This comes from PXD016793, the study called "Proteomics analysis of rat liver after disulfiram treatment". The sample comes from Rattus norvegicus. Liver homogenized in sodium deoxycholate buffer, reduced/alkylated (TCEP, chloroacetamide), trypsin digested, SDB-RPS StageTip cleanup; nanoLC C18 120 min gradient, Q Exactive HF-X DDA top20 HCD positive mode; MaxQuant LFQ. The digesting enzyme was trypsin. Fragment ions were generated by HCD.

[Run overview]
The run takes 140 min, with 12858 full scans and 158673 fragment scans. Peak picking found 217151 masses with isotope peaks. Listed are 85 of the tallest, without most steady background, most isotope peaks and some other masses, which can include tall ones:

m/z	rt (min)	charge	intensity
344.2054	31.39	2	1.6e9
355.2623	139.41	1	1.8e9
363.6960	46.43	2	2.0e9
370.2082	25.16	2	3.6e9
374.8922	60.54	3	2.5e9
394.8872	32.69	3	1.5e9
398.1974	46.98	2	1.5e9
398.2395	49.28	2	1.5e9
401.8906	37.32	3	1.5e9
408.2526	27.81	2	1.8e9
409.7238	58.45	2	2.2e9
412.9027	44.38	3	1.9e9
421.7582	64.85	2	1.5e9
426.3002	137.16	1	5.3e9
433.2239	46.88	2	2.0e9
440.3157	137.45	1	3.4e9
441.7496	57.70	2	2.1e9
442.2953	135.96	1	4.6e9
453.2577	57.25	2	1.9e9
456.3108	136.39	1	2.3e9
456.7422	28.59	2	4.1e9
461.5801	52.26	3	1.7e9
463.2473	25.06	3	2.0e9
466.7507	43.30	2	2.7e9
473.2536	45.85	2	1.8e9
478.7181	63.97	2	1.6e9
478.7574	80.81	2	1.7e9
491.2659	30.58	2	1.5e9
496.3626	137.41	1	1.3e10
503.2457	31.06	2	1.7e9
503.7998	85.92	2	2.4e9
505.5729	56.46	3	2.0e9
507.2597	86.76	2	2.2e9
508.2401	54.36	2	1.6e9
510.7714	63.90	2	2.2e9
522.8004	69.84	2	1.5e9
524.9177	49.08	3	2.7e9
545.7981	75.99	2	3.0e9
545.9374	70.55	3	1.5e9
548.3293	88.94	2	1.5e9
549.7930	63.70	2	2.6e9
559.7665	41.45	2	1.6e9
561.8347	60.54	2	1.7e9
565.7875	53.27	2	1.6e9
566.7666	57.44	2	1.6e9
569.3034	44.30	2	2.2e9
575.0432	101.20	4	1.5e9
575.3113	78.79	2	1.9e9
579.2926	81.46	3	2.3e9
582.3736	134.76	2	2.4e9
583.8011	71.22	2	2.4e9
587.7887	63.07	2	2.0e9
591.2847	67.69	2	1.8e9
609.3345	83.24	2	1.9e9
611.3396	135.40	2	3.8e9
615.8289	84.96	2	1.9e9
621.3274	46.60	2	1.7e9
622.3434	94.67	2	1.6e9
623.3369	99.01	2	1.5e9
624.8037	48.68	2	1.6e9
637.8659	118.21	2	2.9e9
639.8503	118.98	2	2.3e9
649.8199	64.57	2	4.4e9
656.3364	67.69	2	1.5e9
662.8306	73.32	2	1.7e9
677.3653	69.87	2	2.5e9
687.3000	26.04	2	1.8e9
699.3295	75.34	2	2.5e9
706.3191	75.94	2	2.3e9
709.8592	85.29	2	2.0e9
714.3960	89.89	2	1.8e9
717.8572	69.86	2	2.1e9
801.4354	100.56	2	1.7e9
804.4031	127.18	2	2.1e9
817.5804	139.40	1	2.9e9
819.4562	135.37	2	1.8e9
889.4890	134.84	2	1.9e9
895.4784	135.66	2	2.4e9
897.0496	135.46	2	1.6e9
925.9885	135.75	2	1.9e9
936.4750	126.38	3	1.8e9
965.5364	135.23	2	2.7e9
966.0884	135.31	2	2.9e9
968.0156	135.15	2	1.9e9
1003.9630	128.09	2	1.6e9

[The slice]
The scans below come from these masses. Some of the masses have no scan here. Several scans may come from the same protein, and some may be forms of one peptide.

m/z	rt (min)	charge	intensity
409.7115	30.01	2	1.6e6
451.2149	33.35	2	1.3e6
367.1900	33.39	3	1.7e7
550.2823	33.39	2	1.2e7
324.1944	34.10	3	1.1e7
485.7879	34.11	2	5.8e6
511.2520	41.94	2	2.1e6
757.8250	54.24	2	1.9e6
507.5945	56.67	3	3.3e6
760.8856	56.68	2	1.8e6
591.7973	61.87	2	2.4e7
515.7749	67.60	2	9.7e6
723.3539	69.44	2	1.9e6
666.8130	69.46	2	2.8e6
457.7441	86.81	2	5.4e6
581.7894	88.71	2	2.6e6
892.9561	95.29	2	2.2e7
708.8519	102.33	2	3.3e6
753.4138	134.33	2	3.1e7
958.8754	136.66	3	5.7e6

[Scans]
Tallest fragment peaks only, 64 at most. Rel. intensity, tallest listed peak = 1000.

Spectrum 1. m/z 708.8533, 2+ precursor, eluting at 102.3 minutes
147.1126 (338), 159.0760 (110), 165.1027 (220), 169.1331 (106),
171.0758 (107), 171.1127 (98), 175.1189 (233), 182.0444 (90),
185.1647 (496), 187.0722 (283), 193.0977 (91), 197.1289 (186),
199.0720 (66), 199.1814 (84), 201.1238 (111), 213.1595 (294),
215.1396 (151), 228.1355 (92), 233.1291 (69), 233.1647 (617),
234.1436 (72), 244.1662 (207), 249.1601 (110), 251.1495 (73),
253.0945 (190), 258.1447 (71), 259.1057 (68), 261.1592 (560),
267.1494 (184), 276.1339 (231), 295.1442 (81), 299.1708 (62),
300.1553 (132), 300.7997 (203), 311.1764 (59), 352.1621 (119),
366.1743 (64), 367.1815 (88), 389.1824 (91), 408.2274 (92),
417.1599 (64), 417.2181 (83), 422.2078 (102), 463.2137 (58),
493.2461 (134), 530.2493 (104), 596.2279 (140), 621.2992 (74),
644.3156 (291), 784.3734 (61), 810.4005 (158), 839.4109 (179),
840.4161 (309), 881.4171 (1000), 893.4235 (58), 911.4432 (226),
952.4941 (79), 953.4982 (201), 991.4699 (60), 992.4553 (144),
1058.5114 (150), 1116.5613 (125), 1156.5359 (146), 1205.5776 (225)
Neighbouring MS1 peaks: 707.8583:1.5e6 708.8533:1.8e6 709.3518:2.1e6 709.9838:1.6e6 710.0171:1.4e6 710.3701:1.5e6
Leading candidate: LFFQPYQAGMSK
Conf.: confident
From: Ubiquitin-like modifier-activating enzyme 5 (Uba5, Q5M7A4)
Annotation: 147.1126 -> y1, 233.1647 -> a2, 234.1436 -> y2, 261.1592 -> b2, 389.1824 -> int. QPY, 408.2274 -> b3, 422.2078 -> y4, 493.2461 -> y5, 621.2992 -> y6, 784.3734 -> y7, 881.4171 -> y8, 991.4699 -> y9-H2O, 992.4553 -> y9-NH3, 1156.5359 -> y10

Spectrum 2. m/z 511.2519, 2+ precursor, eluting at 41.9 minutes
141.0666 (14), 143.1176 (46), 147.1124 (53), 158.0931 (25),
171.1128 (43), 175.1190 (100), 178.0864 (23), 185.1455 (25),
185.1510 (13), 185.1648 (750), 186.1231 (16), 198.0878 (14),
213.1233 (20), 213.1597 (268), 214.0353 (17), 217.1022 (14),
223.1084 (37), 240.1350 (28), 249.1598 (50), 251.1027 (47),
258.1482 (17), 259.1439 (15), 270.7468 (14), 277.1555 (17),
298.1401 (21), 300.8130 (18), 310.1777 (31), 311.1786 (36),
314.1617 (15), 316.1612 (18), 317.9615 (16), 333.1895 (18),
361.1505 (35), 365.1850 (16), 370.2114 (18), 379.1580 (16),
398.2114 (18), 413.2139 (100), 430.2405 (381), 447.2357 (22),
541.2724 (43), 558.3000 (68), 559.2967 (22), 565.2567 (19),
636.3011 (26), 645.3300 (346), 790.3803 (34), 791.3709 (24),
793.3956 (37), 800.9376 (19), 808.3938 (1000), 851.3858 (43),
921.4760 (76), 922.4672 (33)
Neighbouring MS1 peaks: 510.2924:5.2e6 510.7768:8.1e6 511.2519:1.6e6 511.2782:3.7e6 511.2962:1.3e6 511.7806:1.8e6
Leading candidate: VASGAAAEW(diox)K
Conf.: doubtful
From: NADH-ubiquinone oxidoreductase 75 kDa subunit, mitochondrial (Ndufs1, Q66HF1), if the peptide is right
Annotation: 143.1176 -> a2, 147.1124 -> y1, 171.1128 -> b2, 240.1350 -> b3-H2O, 258.1482 -> b3, 365.1850 -> y2, 565.2567 -> y4, 636.3011 -> y5, 851.3858 -> y8

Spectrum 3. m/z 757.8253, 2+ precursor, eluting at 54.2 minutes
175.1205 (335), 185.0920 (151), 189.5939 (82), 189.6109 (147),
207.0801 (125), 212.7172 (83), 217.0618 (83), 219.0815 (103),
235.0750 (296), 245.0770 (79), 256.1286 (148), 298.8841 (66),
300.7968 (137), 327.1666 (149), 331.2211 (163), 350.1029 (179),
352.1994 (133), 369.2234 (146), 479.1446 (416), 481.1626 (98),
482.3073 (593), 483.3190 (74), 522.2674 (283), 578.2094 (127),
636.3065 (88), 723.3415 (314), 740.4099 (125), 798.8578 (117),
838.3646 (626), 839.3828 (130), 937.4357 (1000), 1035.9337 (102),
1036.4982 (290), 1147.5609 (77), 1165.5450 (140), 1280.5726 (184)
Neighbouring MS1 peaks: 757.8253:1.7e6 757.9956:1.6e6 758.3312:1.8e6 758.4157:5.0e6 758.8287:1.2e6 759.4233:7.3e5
Leading candidate: M(ox)SDEVVDSNPYSR
Conf.: confident
From: Ubiquitin-like modifier-activating enzyme 5 (Uba5, Q5M7A4)
Annotation: 175.1205 -> y1, 207.0801 -> a2, 217.0618 -> b2-H2O, 235.0750 -> b2, 245.0770 -> int. DE, 350.1029 -> b3, 479.1446 -> b4, 522.2674 -> y4, 578.2094 -> b5, 636.3065 -> y5, 723.3415 -> y6, 838.3646 -> y7, 937.4357 -> y8, 1036.4982 -> y9, 1165.5450 -> y10, 1280.5726 -> y11

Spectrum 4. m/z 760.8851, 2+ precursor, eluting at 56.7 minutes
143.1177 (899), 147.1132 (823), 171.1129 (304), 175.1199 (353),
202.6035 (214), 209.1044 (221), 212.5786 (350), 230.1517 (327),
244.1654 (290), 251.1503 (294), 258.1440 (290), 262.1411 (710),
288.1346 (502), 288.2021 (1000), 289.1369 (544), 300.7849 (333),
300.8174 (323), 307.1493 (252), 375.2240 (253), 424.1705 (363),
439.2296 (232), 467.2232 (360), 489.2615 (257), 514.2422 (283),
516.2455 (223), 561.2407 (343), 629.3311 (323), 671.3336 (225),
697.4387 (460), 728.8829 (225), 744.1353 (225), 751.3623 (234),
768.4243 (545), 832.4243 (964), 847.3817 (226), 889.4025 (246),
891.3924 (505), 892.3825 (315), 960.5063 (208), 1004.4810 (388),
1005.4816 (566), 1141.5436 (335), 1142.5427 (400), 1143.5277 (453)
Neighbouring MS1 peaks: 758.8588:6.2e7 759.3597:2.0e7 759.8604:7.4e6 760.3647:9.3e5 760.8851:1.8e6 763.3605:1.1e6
Leading candidate: GLSSDTKPM(ox)VNLDK
Conf.: confident
From: SAP domain-containing ribonucleoprotein (Sarnp, Q498U4)
Annotation: 143.1177 -> a2, 147.1132 -> y1, 171.1129 -> b2, 230.1517 -> a3, 258.1440 -> b3, 262.1411 -> y2, 375.2240 -> y3, 467.2232 -> b9 2+, 489.2615 -> y4, 561.2407 -> b6, 671.3336 -> b7-H2O, 728.8829 -> parent-CH4SO 2+, 768.4243 -> y7-CH4SO, 832.4243 -> y7, 960.5063 -> y8

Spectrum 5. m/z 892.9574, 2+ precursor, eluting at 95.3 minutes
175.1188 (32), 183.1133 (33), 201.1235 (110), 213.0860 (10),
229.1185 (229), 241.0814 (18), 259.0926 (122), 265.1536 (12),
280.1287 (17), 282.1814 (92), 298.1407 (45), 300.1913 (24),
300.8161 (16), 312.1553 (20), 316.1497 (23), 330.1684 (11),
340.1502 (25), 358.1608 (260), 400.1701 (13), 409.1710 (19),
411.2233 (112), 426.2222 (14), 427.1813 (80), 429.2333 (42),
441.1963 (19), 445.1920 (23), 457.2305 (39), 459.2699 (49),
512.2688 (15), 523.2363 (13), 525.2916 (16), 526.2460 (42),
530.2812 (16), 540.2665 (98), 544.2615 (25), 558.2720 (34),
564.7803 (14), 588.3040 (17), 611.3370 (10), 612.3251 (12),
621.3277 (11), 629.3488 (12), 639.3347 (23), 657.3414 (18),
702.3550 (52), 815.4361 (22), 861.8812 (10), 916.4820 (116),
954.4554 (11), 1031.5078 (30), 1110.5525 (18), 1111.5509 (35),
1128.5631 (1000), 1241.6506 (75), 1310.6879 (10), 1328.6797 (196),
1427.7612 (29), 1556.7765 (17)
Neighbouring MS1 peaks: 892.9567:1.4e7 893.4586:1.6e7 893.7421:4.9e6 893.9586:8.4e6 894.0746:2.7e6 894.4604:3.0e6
Leading candidate: VEEVSLPDTINEGQVR
Conf.: confident
From: Prostaglandin reductase 2 (Ptgr2, Q5BK81)
Annotation: 175.1188 -> y1, 201.1235 -> a2, 213.0860 -> int. PD, 229.1185 -> b2, 241.0814 -> int. EE-H2O, 259.0926 -> int. EE, 282.1814 -> int. VSL-H2O, 298.1407 -> int. EVS-H2O, 300.1913 -> int. VSL, 316.1497 -> int. EVS, 330.1684 -> a3, 340.1502 -> b3-H2O, 358.1608 -> b3, 429.2333 -> a4, 445.1920 -> int. EEVS, 457.2305 -> b4, 459.2699 -> y4, 526.2460 -> b5-H2O, 544.2615 -> b5, 564.7803 -> y10 2+, 588.3040 -> y5, 612.3251 -> y11-H2O 2+, 621.3277 -> y11 2+, 629.3488 -> a6, 639.3347 -> b6-H2O, 657.3414 -> b6, 702.3550 -> y6, 815.4361 -> y7, 916.4820 -> y8, 1031.5078 -> y9, 1110.5525 -> y10-H2O, 1111.5509 -> y10-NH3, 1128.5631 -> y10, 1241.6506 -> y11, 1310.6879 -> y12-H2O, 1328.6797 -> y12, 1427.7612 -> y13, 1556.7765 -> y14

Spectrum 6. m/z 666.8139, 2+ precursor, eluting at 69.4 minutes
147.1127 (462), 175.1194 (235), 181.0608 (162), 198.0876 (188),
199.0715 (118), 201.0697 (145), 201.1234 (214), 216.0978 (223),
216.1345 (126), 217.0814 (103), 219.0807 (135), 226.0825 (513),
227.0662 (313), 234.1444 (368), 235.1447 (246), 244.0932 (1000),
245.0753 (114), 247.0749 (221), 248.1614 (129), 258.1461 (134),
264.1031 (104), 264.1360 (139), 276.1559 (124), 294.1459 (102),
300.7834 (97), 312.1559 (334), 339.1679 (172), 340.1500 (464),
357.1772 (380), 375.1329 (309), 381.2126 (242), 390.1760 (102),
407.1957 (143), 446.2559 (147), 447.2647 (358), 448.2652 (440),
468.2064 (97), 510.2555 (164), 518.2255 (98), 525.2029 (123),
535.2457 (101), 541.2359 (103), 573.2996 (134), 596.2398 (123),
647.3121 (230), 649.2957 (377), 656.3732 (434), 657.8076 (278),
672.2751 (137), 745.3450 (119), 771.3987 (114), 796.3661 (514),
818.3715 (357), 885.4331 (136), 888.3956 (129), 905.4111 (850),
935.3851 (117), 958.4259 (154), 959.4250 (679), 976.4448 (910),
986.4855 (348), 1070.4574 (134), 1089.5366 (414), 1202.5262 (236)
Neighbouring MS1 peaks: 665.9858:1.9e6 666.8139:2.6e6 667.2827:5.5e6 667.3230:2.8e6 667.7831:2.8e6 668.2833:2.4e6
Leading candidate: QDIASGNHEFSK
Conf.: confident
From: NADH-ubiquinone oxidoreductase 75 kDa subunit, mitochondrial (Ndufs1, Q66HF1)
Annotation: 147.1127 -> y1, 216.0978 -> a2, 216.1345 -> y2-H2O, 226.0825 -> b2-H2O, 227.0662 -> b2-NH3, 234.1444 -> y2, 244.0932 -> b2, 339.1679 -> b3-H2O, 340.1500 -> b3-NH3, 357.1772 -> b3, 381.2126 -> y3, 510.2555 -> y4, 541.2359 -> b10-H2O 2+, 647.3121 -> y5, 657.8076 -> parent-H2O 2+, 818.3715 -> y7, 905.4111 -> y8, 935.3851 -> b9-NH3, 958.4259 -> y9-H2O, 959.4250 -> y9-NH3, 976.4448 -> y9, 1089.5366 -> y10

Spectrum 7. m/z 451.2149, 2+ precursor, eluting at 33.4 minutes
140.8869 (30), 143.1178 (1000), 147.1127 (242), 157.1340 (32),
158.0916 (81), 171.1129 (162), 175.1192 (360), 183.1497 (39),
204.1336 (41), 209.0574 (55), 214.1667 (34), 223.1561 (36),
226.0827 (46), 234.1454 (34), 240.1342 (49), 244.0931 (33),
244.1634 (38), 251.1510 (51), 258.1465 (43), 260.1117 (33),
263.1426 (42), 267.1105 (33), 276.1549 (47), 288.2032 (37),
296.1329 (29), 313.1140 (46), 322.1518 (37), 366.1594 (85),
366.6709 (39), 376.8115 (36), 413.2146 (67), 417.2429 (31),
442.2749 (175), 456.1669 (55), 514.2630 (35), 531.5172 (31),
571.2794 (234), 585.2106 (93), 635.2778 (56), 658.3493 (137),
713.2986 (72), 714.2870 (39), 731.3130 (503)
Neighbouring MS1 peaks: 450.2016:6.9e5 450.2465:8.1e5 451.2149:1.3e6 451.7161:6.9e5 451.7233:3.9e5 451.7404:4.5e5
Leading candidate: GIC(cam)GTHEK
Conf.: confident
From: Prostaglandin reductase 2 (Ptgr2, Q5BK81)
Annotation: 143.1178 -> a2, 147.1127 -> y1, 171.1129 -> b2, 258.1465 -> y2-H2O, 267.1105 -> int. HE, 276.1549 -> y2, 296.1329 -> int. GTH, 366.1594 -> y6 2+, 413.2146 -> y3, 456.1669 -> int. C(cam)GTH, 514.2630 -> y4, 571.2794 -> y5, 713.2986 -> y6-H2O, 714.2870 -> y6-NH3, 731.3130 -> y6

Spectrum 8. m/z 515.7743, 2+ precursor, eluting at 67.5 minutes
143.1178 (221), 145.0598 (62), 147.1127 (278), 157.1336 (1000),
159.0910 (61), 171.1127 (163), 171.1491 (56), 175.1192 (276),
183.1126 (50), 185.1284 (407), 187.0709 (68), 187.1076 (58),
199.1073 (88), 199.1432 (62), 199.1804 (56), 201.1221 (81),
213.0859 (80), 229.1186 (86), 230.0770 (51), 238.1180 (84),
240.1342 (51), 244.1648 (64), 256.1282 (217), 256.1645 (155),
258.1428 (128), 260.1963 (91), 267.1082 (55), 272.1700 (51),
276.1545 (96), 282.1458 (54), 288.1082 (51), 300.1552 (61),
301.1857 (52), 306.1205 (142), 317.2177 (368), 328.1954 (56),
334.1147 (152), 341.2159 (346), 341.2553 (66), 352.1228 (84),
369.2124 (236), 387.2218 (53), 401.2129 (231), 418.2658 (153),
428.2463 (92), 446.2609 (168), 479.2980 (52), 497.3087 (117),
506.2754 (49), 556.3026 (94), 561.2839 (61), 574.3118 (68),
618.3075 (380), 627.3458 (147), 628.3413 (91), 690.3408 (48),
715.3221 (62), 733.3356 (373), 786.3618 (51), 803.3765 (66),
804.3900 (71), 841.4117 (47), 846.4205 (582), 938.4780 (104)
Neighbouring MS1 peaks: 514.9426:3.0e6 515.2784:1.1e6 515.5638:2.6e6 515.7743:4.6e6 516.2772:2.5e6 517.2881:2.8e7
Leading candidate: AILDGN(deam)GLEK
Conf.: confident
From: Prostaglandin reductase 2 (Ptgr2, Q5BK81)
Annotation: 143.1178 -> int. GL-CO, 147.1127 -> y1, 157.1336 -> a2, 171.1127 -> int. GL, 185.1284 -> b2, 201.1221 -> int. LD-CO, 229.1186 -> int. LD, 230.0770 -> int. GN(deam)G, 258.1428 -> y2-H2O, 276.1545 -> y2, 282.1458 -> int. GLE-H2O, 300.1552 -> int. GLE, 428.2463 -> y4-H2O, 446.2609 -> y4, 561.2839 -> y5, 618.3075 -> y6, 715.3221 -> y7-H2O, 733.3356 -> y7, 846.4205 -> y8

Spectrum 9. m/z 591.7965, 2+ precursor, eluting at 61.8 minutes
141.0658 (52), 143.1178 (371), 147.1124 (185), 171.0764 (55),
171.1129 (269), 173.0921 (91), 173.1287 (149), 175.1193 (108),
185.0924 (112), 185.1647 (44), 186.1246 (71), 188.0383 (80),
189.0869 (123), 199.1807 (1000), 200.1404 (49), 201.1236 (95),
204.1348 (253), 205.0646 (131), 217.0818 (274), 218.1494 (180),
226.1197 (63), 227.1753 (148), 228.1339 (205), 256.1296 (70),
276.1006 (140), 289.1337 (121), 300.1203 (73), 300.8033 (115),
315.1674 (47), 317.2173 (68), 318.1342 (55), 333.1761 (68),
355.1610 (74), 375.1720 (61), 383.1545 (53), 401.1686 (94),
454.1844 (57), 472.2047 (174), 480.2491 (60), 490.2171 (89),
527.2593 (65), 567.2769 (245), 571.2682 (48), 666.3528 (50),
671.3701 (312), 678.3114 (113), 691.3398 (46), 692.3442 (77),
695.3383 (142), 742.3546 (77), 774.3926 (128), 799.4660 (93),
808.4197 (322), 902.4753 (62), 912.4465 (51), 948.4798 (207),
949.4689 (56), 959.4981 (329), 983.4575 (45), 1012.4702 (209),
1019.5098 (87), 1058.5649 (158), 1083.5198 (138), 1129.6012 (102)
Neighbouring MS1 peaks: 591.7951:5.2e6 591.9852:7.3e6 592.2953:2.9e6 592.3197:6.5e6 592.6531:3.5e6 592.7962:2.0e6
Leading candidate: VAGM(ox)LQSFEGK
Conf.: confident
From: NADH-ubiquinone oxidoreductase 75 kDa subunit, mitochondrial (Ndufs1, Q66HF1)
Annotation: 143.1178 -> a2, 147.1124 -> y1, 171.1129 -> b2, 186.1246 -> y2-H2O, 200.1404 -> a3, 204.1348 -> y2, 228.1339 -> b3, 276.1006 -> int. AGM(ox), 315.1674 -> y3-H2O, 333.1761 -> y3, 375.1720 -> b4, 480.2491 -> y4, 567.2769 -> y5, 678.3114 -> y6-NH3, 695.3383 -> y6, 808.4197 -> y7, 948.4798 -> y9-CH4SO, 1012.4702 -> y9, 1019.5098 -> y10-CH4SO, 1083.5198 -> y10
Apparently also in the isolation window: LISETTAVC(cam)KPEQVAK (3+), giving 218.1494 -> y2, 227.1753 -> b2, 317.2173 -> y3, 671.3701 -> y6, 799.4660 -> y7, 959.4981 -> y8, 1058.5649 -> y9, 1129.6012 -> y10

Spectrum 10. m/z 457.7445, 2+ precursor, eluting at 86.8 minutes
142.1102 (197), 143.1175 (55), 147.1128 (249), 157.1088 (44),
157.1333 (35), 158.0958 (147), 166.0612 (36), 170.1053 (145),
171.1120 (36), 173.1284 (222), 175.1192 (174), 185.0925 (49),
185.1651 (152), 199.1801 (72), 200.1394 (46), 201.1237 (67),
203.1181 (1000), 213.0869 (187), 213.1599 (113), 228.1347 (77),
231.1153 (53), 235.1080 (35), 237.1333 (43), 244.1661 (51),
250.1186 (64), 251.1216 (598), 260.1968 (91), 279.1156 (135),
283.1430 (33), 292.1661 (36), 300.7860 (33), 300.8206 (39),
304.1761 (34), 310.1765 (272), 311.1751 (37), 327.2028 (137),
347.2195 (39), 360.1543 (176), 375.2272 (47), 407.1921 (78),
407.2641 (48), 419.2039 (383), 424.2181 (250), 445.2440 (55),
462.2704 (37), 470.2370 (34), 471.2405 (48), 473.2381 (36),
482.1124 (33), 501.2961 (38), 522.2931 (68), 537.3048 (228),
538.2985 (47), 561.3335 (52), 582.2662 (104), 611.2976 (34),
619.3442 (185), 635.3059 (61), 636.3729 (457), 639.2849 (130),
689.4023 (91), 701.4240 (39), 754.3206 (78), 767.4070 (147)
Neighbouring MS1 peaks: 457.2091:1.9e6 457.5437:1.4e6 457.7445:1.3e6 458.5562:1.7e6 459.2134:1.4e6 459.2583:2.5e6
Leading candidate: FMVLNYK
Conf.: confident
From: Prostaglandin reductase 2 (Ptgr2, Q5BK81)
Annotation: 147.1128 -> y1, 251.1216 -> a2, 279.1156 -> b2, 292.1661 -> y2-H2O, 310.1765 -> y2, 327.2028 -> int. VLN, 407.1921 -> y3-NH3, 424.2181 -> y3, 537.3048 -> y4, 619.3442 -> y5-NH3, 636.3729 -> y5, 767.4070 -> y6
Apparently also in the isolation window: RFDYGDPDFIK (3+), giving 260.1968 -> y2, 304.1761 -> b2, 407.2641 -> y3, 419.2039 -> b3, 522.2931 -> y4, 582.2662 -> b4, 639.2849 -> b5, 754.3206 -> b6

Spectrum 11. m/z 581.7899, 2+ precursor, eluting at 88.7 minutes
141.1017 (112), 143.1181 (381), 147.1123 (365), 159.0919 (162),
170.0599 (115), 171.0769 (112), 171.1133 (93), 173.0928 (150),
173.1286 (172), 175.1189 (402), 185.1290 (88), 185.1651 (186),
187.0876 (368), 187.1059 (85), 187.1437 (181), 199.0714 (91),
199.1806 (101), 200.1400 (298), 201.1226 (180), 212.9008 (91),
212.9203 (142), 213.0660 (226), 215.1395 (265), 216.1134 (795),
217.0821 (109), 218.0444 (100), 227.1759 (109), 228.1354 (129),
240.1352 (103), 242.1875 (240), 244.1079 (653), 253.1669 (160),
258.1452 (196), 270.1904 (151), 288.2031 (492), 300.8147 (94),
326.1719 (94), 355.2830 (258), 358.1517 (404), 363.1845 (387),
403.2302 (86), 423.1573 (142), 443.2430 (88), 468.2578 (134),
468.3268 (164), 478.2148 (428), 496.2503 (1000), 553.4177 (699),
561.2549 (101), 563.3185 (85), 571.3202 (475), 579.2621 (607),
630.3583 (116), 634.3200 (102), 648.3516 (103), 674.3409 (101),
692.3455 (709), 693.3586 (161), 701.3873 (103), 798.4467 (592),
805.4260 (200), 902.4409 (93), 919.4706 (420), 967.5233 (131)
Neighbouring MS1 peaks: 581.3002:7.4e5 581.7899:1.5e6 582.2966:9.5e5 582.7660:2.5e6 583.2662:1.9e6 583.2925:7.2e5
Leading candidate: GWNILTN(deam)SEK
Conf.: confident
From: NADH-ubiquinone oxidoreductase 75 kDa subunit, mitochondrial (Ndufs1, Q66HF1)
Annotation: 147.1123 -> y1, 159.0919 -> immonium W, 216.1134 -> a2, 244.1079 -> b2, 258.1452 -> y2-H2O, 358.1517 -> b3, 363.1845 -> y3, 478.2148 -> y4, 561.2549 -> y5-H2O, 579.2621 -> y5, 674.3409 -> y6-H2O, 692.3455 -> y6, 805.4260 -> y7, 902.4409 -> y8-NH3, 919.4706 -> y8

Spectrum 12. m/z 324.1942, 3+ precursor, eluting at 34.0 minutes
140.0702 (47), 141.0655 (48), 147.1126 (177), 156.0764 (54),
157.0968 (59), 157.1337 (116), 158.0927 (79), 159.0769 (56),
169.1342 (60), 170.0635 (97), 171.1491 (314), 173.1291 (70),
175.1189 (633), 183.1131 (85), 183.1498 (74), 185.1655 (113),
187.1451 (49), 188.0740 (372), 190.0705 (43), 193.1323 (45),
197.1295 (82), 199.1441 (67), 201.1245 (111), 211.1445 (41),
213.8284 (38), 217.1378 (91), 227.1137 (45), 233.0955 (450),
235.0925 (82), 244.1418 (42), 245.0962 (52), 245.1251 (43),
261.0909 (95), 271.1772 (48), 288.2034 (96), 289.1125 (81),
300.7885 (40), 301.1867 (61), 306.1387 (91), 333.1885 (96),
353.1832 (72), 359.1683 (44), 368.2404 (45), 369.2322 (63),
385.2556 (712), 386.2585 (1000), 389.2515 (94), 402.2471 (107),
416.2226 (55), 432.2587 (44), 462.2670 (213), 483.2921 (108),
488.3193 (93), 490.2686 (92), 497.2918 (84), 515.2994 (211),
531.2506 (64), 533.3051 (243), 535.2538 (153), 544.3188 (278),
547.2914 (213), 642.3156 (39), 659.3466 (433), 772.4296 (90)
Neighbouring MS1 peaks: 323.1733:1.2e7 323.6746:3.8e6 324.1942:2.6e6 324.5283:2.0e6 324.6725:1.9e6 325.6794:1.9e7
Leading candidate: VVLDSRPGK
Conf.: fairly confident
From: Prostaglandin reductase 2 (Ptgr2, Q5BK81)
Annotation: 147.1126 -> y1, 171.1491 -> a2, 199.1441 -> b2, 301.1867 -> y3, 544.3188 -> y5, 642.3156 -> y6-NH3, 659.3466 -> y6, 772.4296 -> y7

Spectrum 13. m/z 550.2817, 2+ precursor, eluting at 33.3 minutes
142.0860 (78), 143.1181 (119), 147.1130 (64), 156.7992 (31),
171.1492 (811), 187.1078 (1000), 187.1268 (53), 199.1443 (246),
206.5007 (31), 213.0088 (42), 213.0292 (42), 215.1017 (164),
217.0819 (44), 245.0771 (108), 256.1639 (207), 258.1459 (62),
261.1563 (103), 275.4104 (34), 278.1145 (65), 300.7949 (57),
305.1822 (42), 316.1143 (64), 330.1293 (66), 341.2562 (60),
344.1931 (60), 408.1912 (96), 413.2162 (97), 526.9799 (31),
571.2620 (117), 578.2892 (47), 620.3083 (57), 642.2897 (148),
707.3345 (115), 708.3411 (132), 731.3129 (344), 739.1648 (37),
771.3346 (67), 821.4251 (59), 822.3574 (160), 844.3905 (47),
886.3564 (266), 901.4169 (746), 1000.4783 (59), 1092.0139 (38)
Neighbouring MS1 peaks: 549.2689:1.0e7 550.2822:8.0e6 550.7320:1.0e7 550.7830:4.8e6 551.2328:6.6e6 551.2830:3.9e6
Against scan 7, this peptide measures about 198.13 Da heavier. Recurring here: that scan's y1, y3 and y6.
Leading candidate: VVGIC(cam)GTHEK
Conf.: confident
From: Prostaglandin reductase 2 (Ptgr2, Q5BK81)
Annotation: 147.1130 -> y1, 171.1492 -> a2, 199.1443 -> b2, 256.1639 -> b3, 258.1459 -> y2-H2O, 413.2162 -> y3, 731.3129 -> y6, 844.3905 -> y7, 901.4169 -> y8, 1000.4783 -> y9
Apparently also in the isolation window: DVDEAYM(ox)NK (2+), giving 215.1017 -> b2, 261.1563 -> y2, 330.1293 -> b3, 408.1912 -> y3, 642.2897 -> y5, 771.3346 -> y6, 886.3564 -> y7

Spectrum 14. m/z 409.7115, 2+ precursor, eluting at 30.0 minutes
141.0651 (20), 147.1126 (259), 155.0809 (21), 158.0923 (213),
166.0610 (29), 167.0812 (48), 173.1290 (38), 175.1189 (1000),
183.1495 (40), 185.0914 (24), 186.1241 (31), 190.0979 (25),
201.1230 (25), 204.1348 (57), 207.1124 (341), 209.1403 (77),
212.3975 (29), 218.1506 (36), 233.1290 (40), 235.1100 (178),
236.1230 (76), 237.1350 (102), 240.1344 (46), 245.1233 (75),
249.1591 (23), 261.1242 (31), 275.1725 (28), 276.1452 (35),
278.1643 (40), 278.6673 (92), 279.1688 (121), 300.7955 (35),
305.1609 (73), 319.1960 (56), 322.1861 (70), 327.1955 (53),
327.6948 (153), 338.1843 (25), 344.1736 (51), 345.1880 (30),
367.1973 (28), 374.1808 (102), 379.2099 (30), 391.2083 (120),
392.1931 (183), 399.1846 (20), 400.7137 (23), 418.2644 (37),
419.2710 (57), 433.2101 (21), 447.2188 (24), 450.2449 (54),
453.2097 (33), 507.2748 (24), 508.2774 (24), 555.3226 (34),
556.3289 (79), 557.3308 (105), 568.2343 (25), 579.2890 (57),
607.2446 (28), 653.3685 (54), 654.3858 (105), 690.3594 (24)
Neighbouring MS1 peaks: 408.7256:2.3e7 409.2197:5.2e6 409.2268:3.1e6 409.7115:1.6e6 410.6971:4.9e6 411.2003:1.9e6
Leading candidate: APAEQFR
Conf.: fairly confident
From: Polyhomeotic homolog 1 (Phc1, A0A8I6AHM8)
Annotation: 158.0923 -> y1-NH3, 175.1189 -> y1, 240.1344 -> b3, 305.1609 -> y2-NH3, 322.1861 -> y2, 450.2449 -> y3, 579.2890 -> y4

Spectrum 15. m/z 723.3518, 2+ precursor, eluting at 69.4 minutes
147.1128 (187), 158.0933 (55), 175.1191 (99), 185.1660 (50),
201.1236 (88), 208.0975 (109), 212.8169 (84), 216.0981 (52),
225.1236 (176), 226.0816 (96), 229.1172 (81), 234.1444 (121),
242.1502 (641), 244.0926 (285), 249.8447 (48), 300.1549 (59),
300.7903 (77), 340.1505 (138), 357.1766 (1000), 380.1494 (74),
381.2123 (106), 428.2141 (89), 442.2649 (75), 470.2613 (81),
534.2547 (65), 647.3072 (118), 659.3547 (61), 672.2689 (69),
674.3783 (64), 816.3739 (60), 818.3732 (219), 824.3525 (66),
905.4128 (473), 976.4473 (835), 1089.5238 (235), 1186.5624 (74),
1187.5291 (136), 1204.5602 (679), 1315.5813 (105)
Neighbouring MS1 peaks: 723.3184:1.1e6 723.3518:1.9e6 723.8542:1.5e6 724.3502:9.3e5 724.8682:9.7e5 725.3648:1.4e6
Relative to scan 6, the neutral mass is about 113.08 Da heavier. The two peak together, so the shorter may have broken off the longer in the ion source. Shared peaks include scan 6's y1, y2, y3, y5, y7, y8, y9 and y10. Shifted by that mass: scan 6's b2 to 357.1766 (b3 here), b3 to 470.2613 (b4 here).
Leading candidate: LQDIASGNHEFSK
Conf.: confident
From: NADH-ubiquinone oxidoreductase 75 kDa subunit, mitochondrial (Ndufs1, Q66HF1)
Annotation: 147.1128 -> y1, 201.1236 -> int. DI-CO, 216.0981 -> int. ASG, 225.1236 -> b2-NH3, 229.1172 -> int. DI, 234.1444 -> y2, 242.1502 -> b2, 244.0926 -> int. QD, 300.1549 -> int. DIA, 340.1505 -> b3-NH3, 357.1766 -> b3, 381.2123 -> y3, 428.2141 -> int. QDIA, 442.2649 -> a4, 470.2613 -> b4, 647.3072 -> y5, 818.3732 -> y7, 905.4128 -> y8, 976.4473 -> y9, 1089.5238 -> y10, 1187.5291 -> y11-NH3, 1204.5602 -> y11, 1315.5813 -> y12-NH3

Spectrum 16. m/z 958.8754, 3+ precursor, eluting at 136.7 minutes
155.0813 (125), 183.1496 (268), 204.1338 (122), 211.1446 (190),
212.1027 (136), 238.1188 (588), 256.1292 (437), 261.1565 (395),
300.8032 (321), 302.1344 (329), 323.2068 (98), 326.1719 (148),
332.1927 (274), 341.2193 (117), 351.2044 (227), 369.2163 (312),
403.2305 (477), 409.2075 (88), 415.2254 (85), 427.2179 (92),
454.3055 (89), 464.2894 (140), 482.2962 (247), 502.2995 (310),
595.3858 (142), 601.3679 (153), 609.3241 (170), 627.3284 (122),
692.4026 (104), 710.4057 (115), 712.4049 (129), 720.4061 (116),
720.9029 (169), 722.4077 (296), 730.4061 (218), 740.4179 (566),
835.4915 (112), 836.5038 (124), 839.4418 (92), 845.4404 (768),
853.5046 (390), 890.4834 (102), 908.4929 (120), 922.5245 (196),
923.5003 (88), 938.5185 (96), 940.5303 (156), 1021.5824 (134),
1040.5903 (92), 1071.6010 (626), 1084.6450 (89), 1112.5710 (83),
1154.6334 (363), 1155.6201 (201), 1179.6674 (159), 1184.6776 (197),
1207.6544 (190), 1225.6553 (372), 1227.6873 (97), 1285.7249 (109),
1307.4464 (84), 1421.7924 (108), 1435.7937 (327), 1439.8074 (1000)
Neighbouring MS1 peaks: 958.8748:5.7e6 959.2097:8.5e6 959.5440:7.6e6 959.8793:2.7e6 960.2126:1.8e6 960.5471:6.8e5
Leading candidate: LPDLTTVISVDAPLPGTLLLDEVVAAGGK
Conf.: confident
From: Medium-chain acyl-CoA ligase ACSF2, mitochondrial (Acsf2, Q499N5)
Annotation: 155.0813 -> int. PG, 183.1496 -> a2, 204.1338 -> y2, 211.1446 -> b2, 238.1188 -> int. PGT-H2O, 256.1292 -> int. PGT, 261.1565 -> y3, 302.1344 -> int. SVD, 326.1719 -> b3, 332.1927 -> y4, 341.2193 -> int. VVAA, 403.2305 -> y5, 427.2179 -> int. PDLT, 482.2962 -> int. PGTLL, 502.2995 -> y6, 601.3679 -> y7, 712.4049 -> y8-H2O, 720.4061 -> y15 2+, 720.9029 -> y15 2+ 13C, 722.4077 -> b7-H2O, 730.4061 -> y8, 740.4179 -> b7, 835.4915 -> b8-H2O, 845.4404 -> y9, 853.5046 -> b8, 922.5245 -> b9-H2O, 940.5303 -> b9, 1021.5824 -> b10-H2O, 1071.6010 -> y11, 1154.6334 -> b11, 1184.6776 -> y12, 1207.6544 -> b12-H2O, 1225.6553 -> b12, 1285.7249 -> y13, 1421.7924 -> y15-H2O, 1435.7937 -> b14, 1439.8074 -> y15

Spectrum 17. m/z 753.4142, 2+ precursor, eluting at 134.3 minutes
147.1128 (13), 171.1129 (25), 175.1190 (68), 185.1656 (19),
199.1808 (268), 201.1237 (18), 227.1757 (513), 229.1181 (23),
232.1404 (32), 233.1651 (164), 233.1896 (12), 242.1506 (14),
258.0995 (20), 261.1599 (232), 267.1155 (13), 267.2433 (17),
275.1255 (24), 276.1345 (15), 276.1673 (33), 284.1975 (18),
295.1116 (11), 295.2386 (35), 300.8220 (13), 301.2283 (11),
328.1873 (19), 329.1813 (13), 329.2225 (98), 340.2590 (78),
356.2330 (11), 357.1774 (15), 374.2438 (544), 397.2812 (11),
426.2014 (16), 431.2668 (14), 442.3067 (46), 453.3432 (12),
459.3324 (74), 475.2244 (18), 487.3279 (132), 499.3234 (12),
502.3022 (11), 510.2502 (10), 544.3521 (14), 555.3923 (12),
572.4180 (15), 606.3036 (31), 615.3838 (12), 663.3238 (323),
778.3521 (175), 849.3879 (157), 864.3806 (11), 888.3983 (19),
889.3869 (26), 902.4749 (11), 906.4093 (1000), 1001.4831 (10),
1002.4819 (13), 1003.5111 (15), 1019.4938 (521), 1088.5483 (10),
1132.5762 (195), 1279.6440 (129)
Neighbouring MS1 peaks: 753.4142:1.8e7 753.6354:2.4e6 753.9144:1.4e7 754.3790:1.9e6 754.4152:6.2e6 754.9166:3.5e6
Leading candidate: LLFLLGADGGC(cam)ITR
Conf.: confident
From: NADH-ubiquinone oxidoreductase 75 kDa subunit, mitochondrial (Ndufs1, Q66HF1)
Annotation: 171.1129 -> int. LG, 175.1190 -> y1, 199.1808 -> a2, 227.1757 -> b2, 233.1651 -> int. LF-CO, 242.1506 -> int. LGA, 261.1599 -> int. LF, 276.1673 -> y2, 284.1975 -> int. LLG, 356.2330 -> b3-H2O, 357.1774 -> int. LGAD, 374.2438 -> b3, 431.2668 -> int. FLLG, 459.3324 -> a4, 487.3279 -> b4, 510.2502 -> y10 2+, 606.3036 -> y5, 663.3238 -> y6, 778.3521 -> y7, 849.3879 -> y8, 888.3983 -> y9-H2O, 889.3869 -> y9-NH3, 906.4093 -> y9, 1001.4831 -> y10-H2O, 1002.4819 -> y10-H2O 13C, 1019.4938 -> y10, 1132.5762 -> y11, 1279.6440 -> y12

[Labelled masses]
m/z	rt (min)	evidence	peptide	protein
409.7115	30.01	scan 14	APAEQFR	Phc1
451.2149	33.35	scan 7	GIC(cam)GTHEK	Ptgr2
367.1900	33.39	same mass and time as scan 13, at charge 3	VVGIC(cam)GTHEK	Ptgr2
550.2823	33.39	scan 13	VVGIC(cam)GTHEK	Ptgr2
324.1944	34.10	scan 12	VVLDSRPGK	Ptgr2
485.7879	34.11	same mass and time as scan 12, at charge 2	VVLDSRPGK	Ptgr2
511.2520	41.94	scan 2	VASGAAAEW(diox)K (only a guess)	Ndufs1, if the peptide is right
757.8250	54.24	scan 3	M(ox)SDEVVDSNPYSR	Uba5
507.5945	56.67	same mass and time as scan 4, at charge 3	GLSSDTKPM(ox)VNLDK	Sarnp
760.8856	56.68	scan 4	GLSSDTKPM(ox)VNLDK	Sarnp
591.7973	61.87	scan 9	VAGM(ox)LQSFEGK	Ndufs1
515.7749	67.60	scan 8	AILDGN(deam)GLEK	Ptgr2
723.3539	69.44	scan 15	LQDIASGNHEFSK	Ndufs1
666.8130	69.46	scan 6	QDIASGNHEFSK	Ndufs1
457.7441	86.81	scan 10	FMVLNYK	Ptgr2
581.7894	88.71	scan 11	GWNILTN(deam)SEK	Ndufs1
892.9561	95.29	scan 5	VEEVSLPDTINEGQVR	Ptgr2
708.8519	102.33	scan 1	LFFQPYQAGMSK	Uba5
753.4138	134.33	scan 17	LLFLLGADGGC(cam)ITR	Ndufs1
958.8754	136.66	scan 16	LPDLTTVISVDAPLPGTLLLDEVVAAGGK	Acsf2

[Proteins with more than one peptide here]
- Scans 1 and 3: 2 peptides of Ubiquitin-like modifier-activating enzyme 5 (Uba5, Q5M7A4). These scans cover residues 41-53 and 114-125 of its 403 residues.
- Scans 5, 7, 8, 10, 12 and 13: 6 peptides of Prostaglandin reductase 2 (Ptgr2, Q5BK81). These scans cover residues 6-14, 25-40, 107-116, 183-192 and 287-293 of its 351 residues.
- Scans 6, 9, 11, 15 and 17: 5 peptides of NADH-ubiquinone oxidoreductase 75 kDa subunit, mitochondrial (Ndufs1, Q66HF1). These scans cover residues 99-108, 326-336, 452-464 and 544-557 of its 727 residues. Scan 2 may belong here too.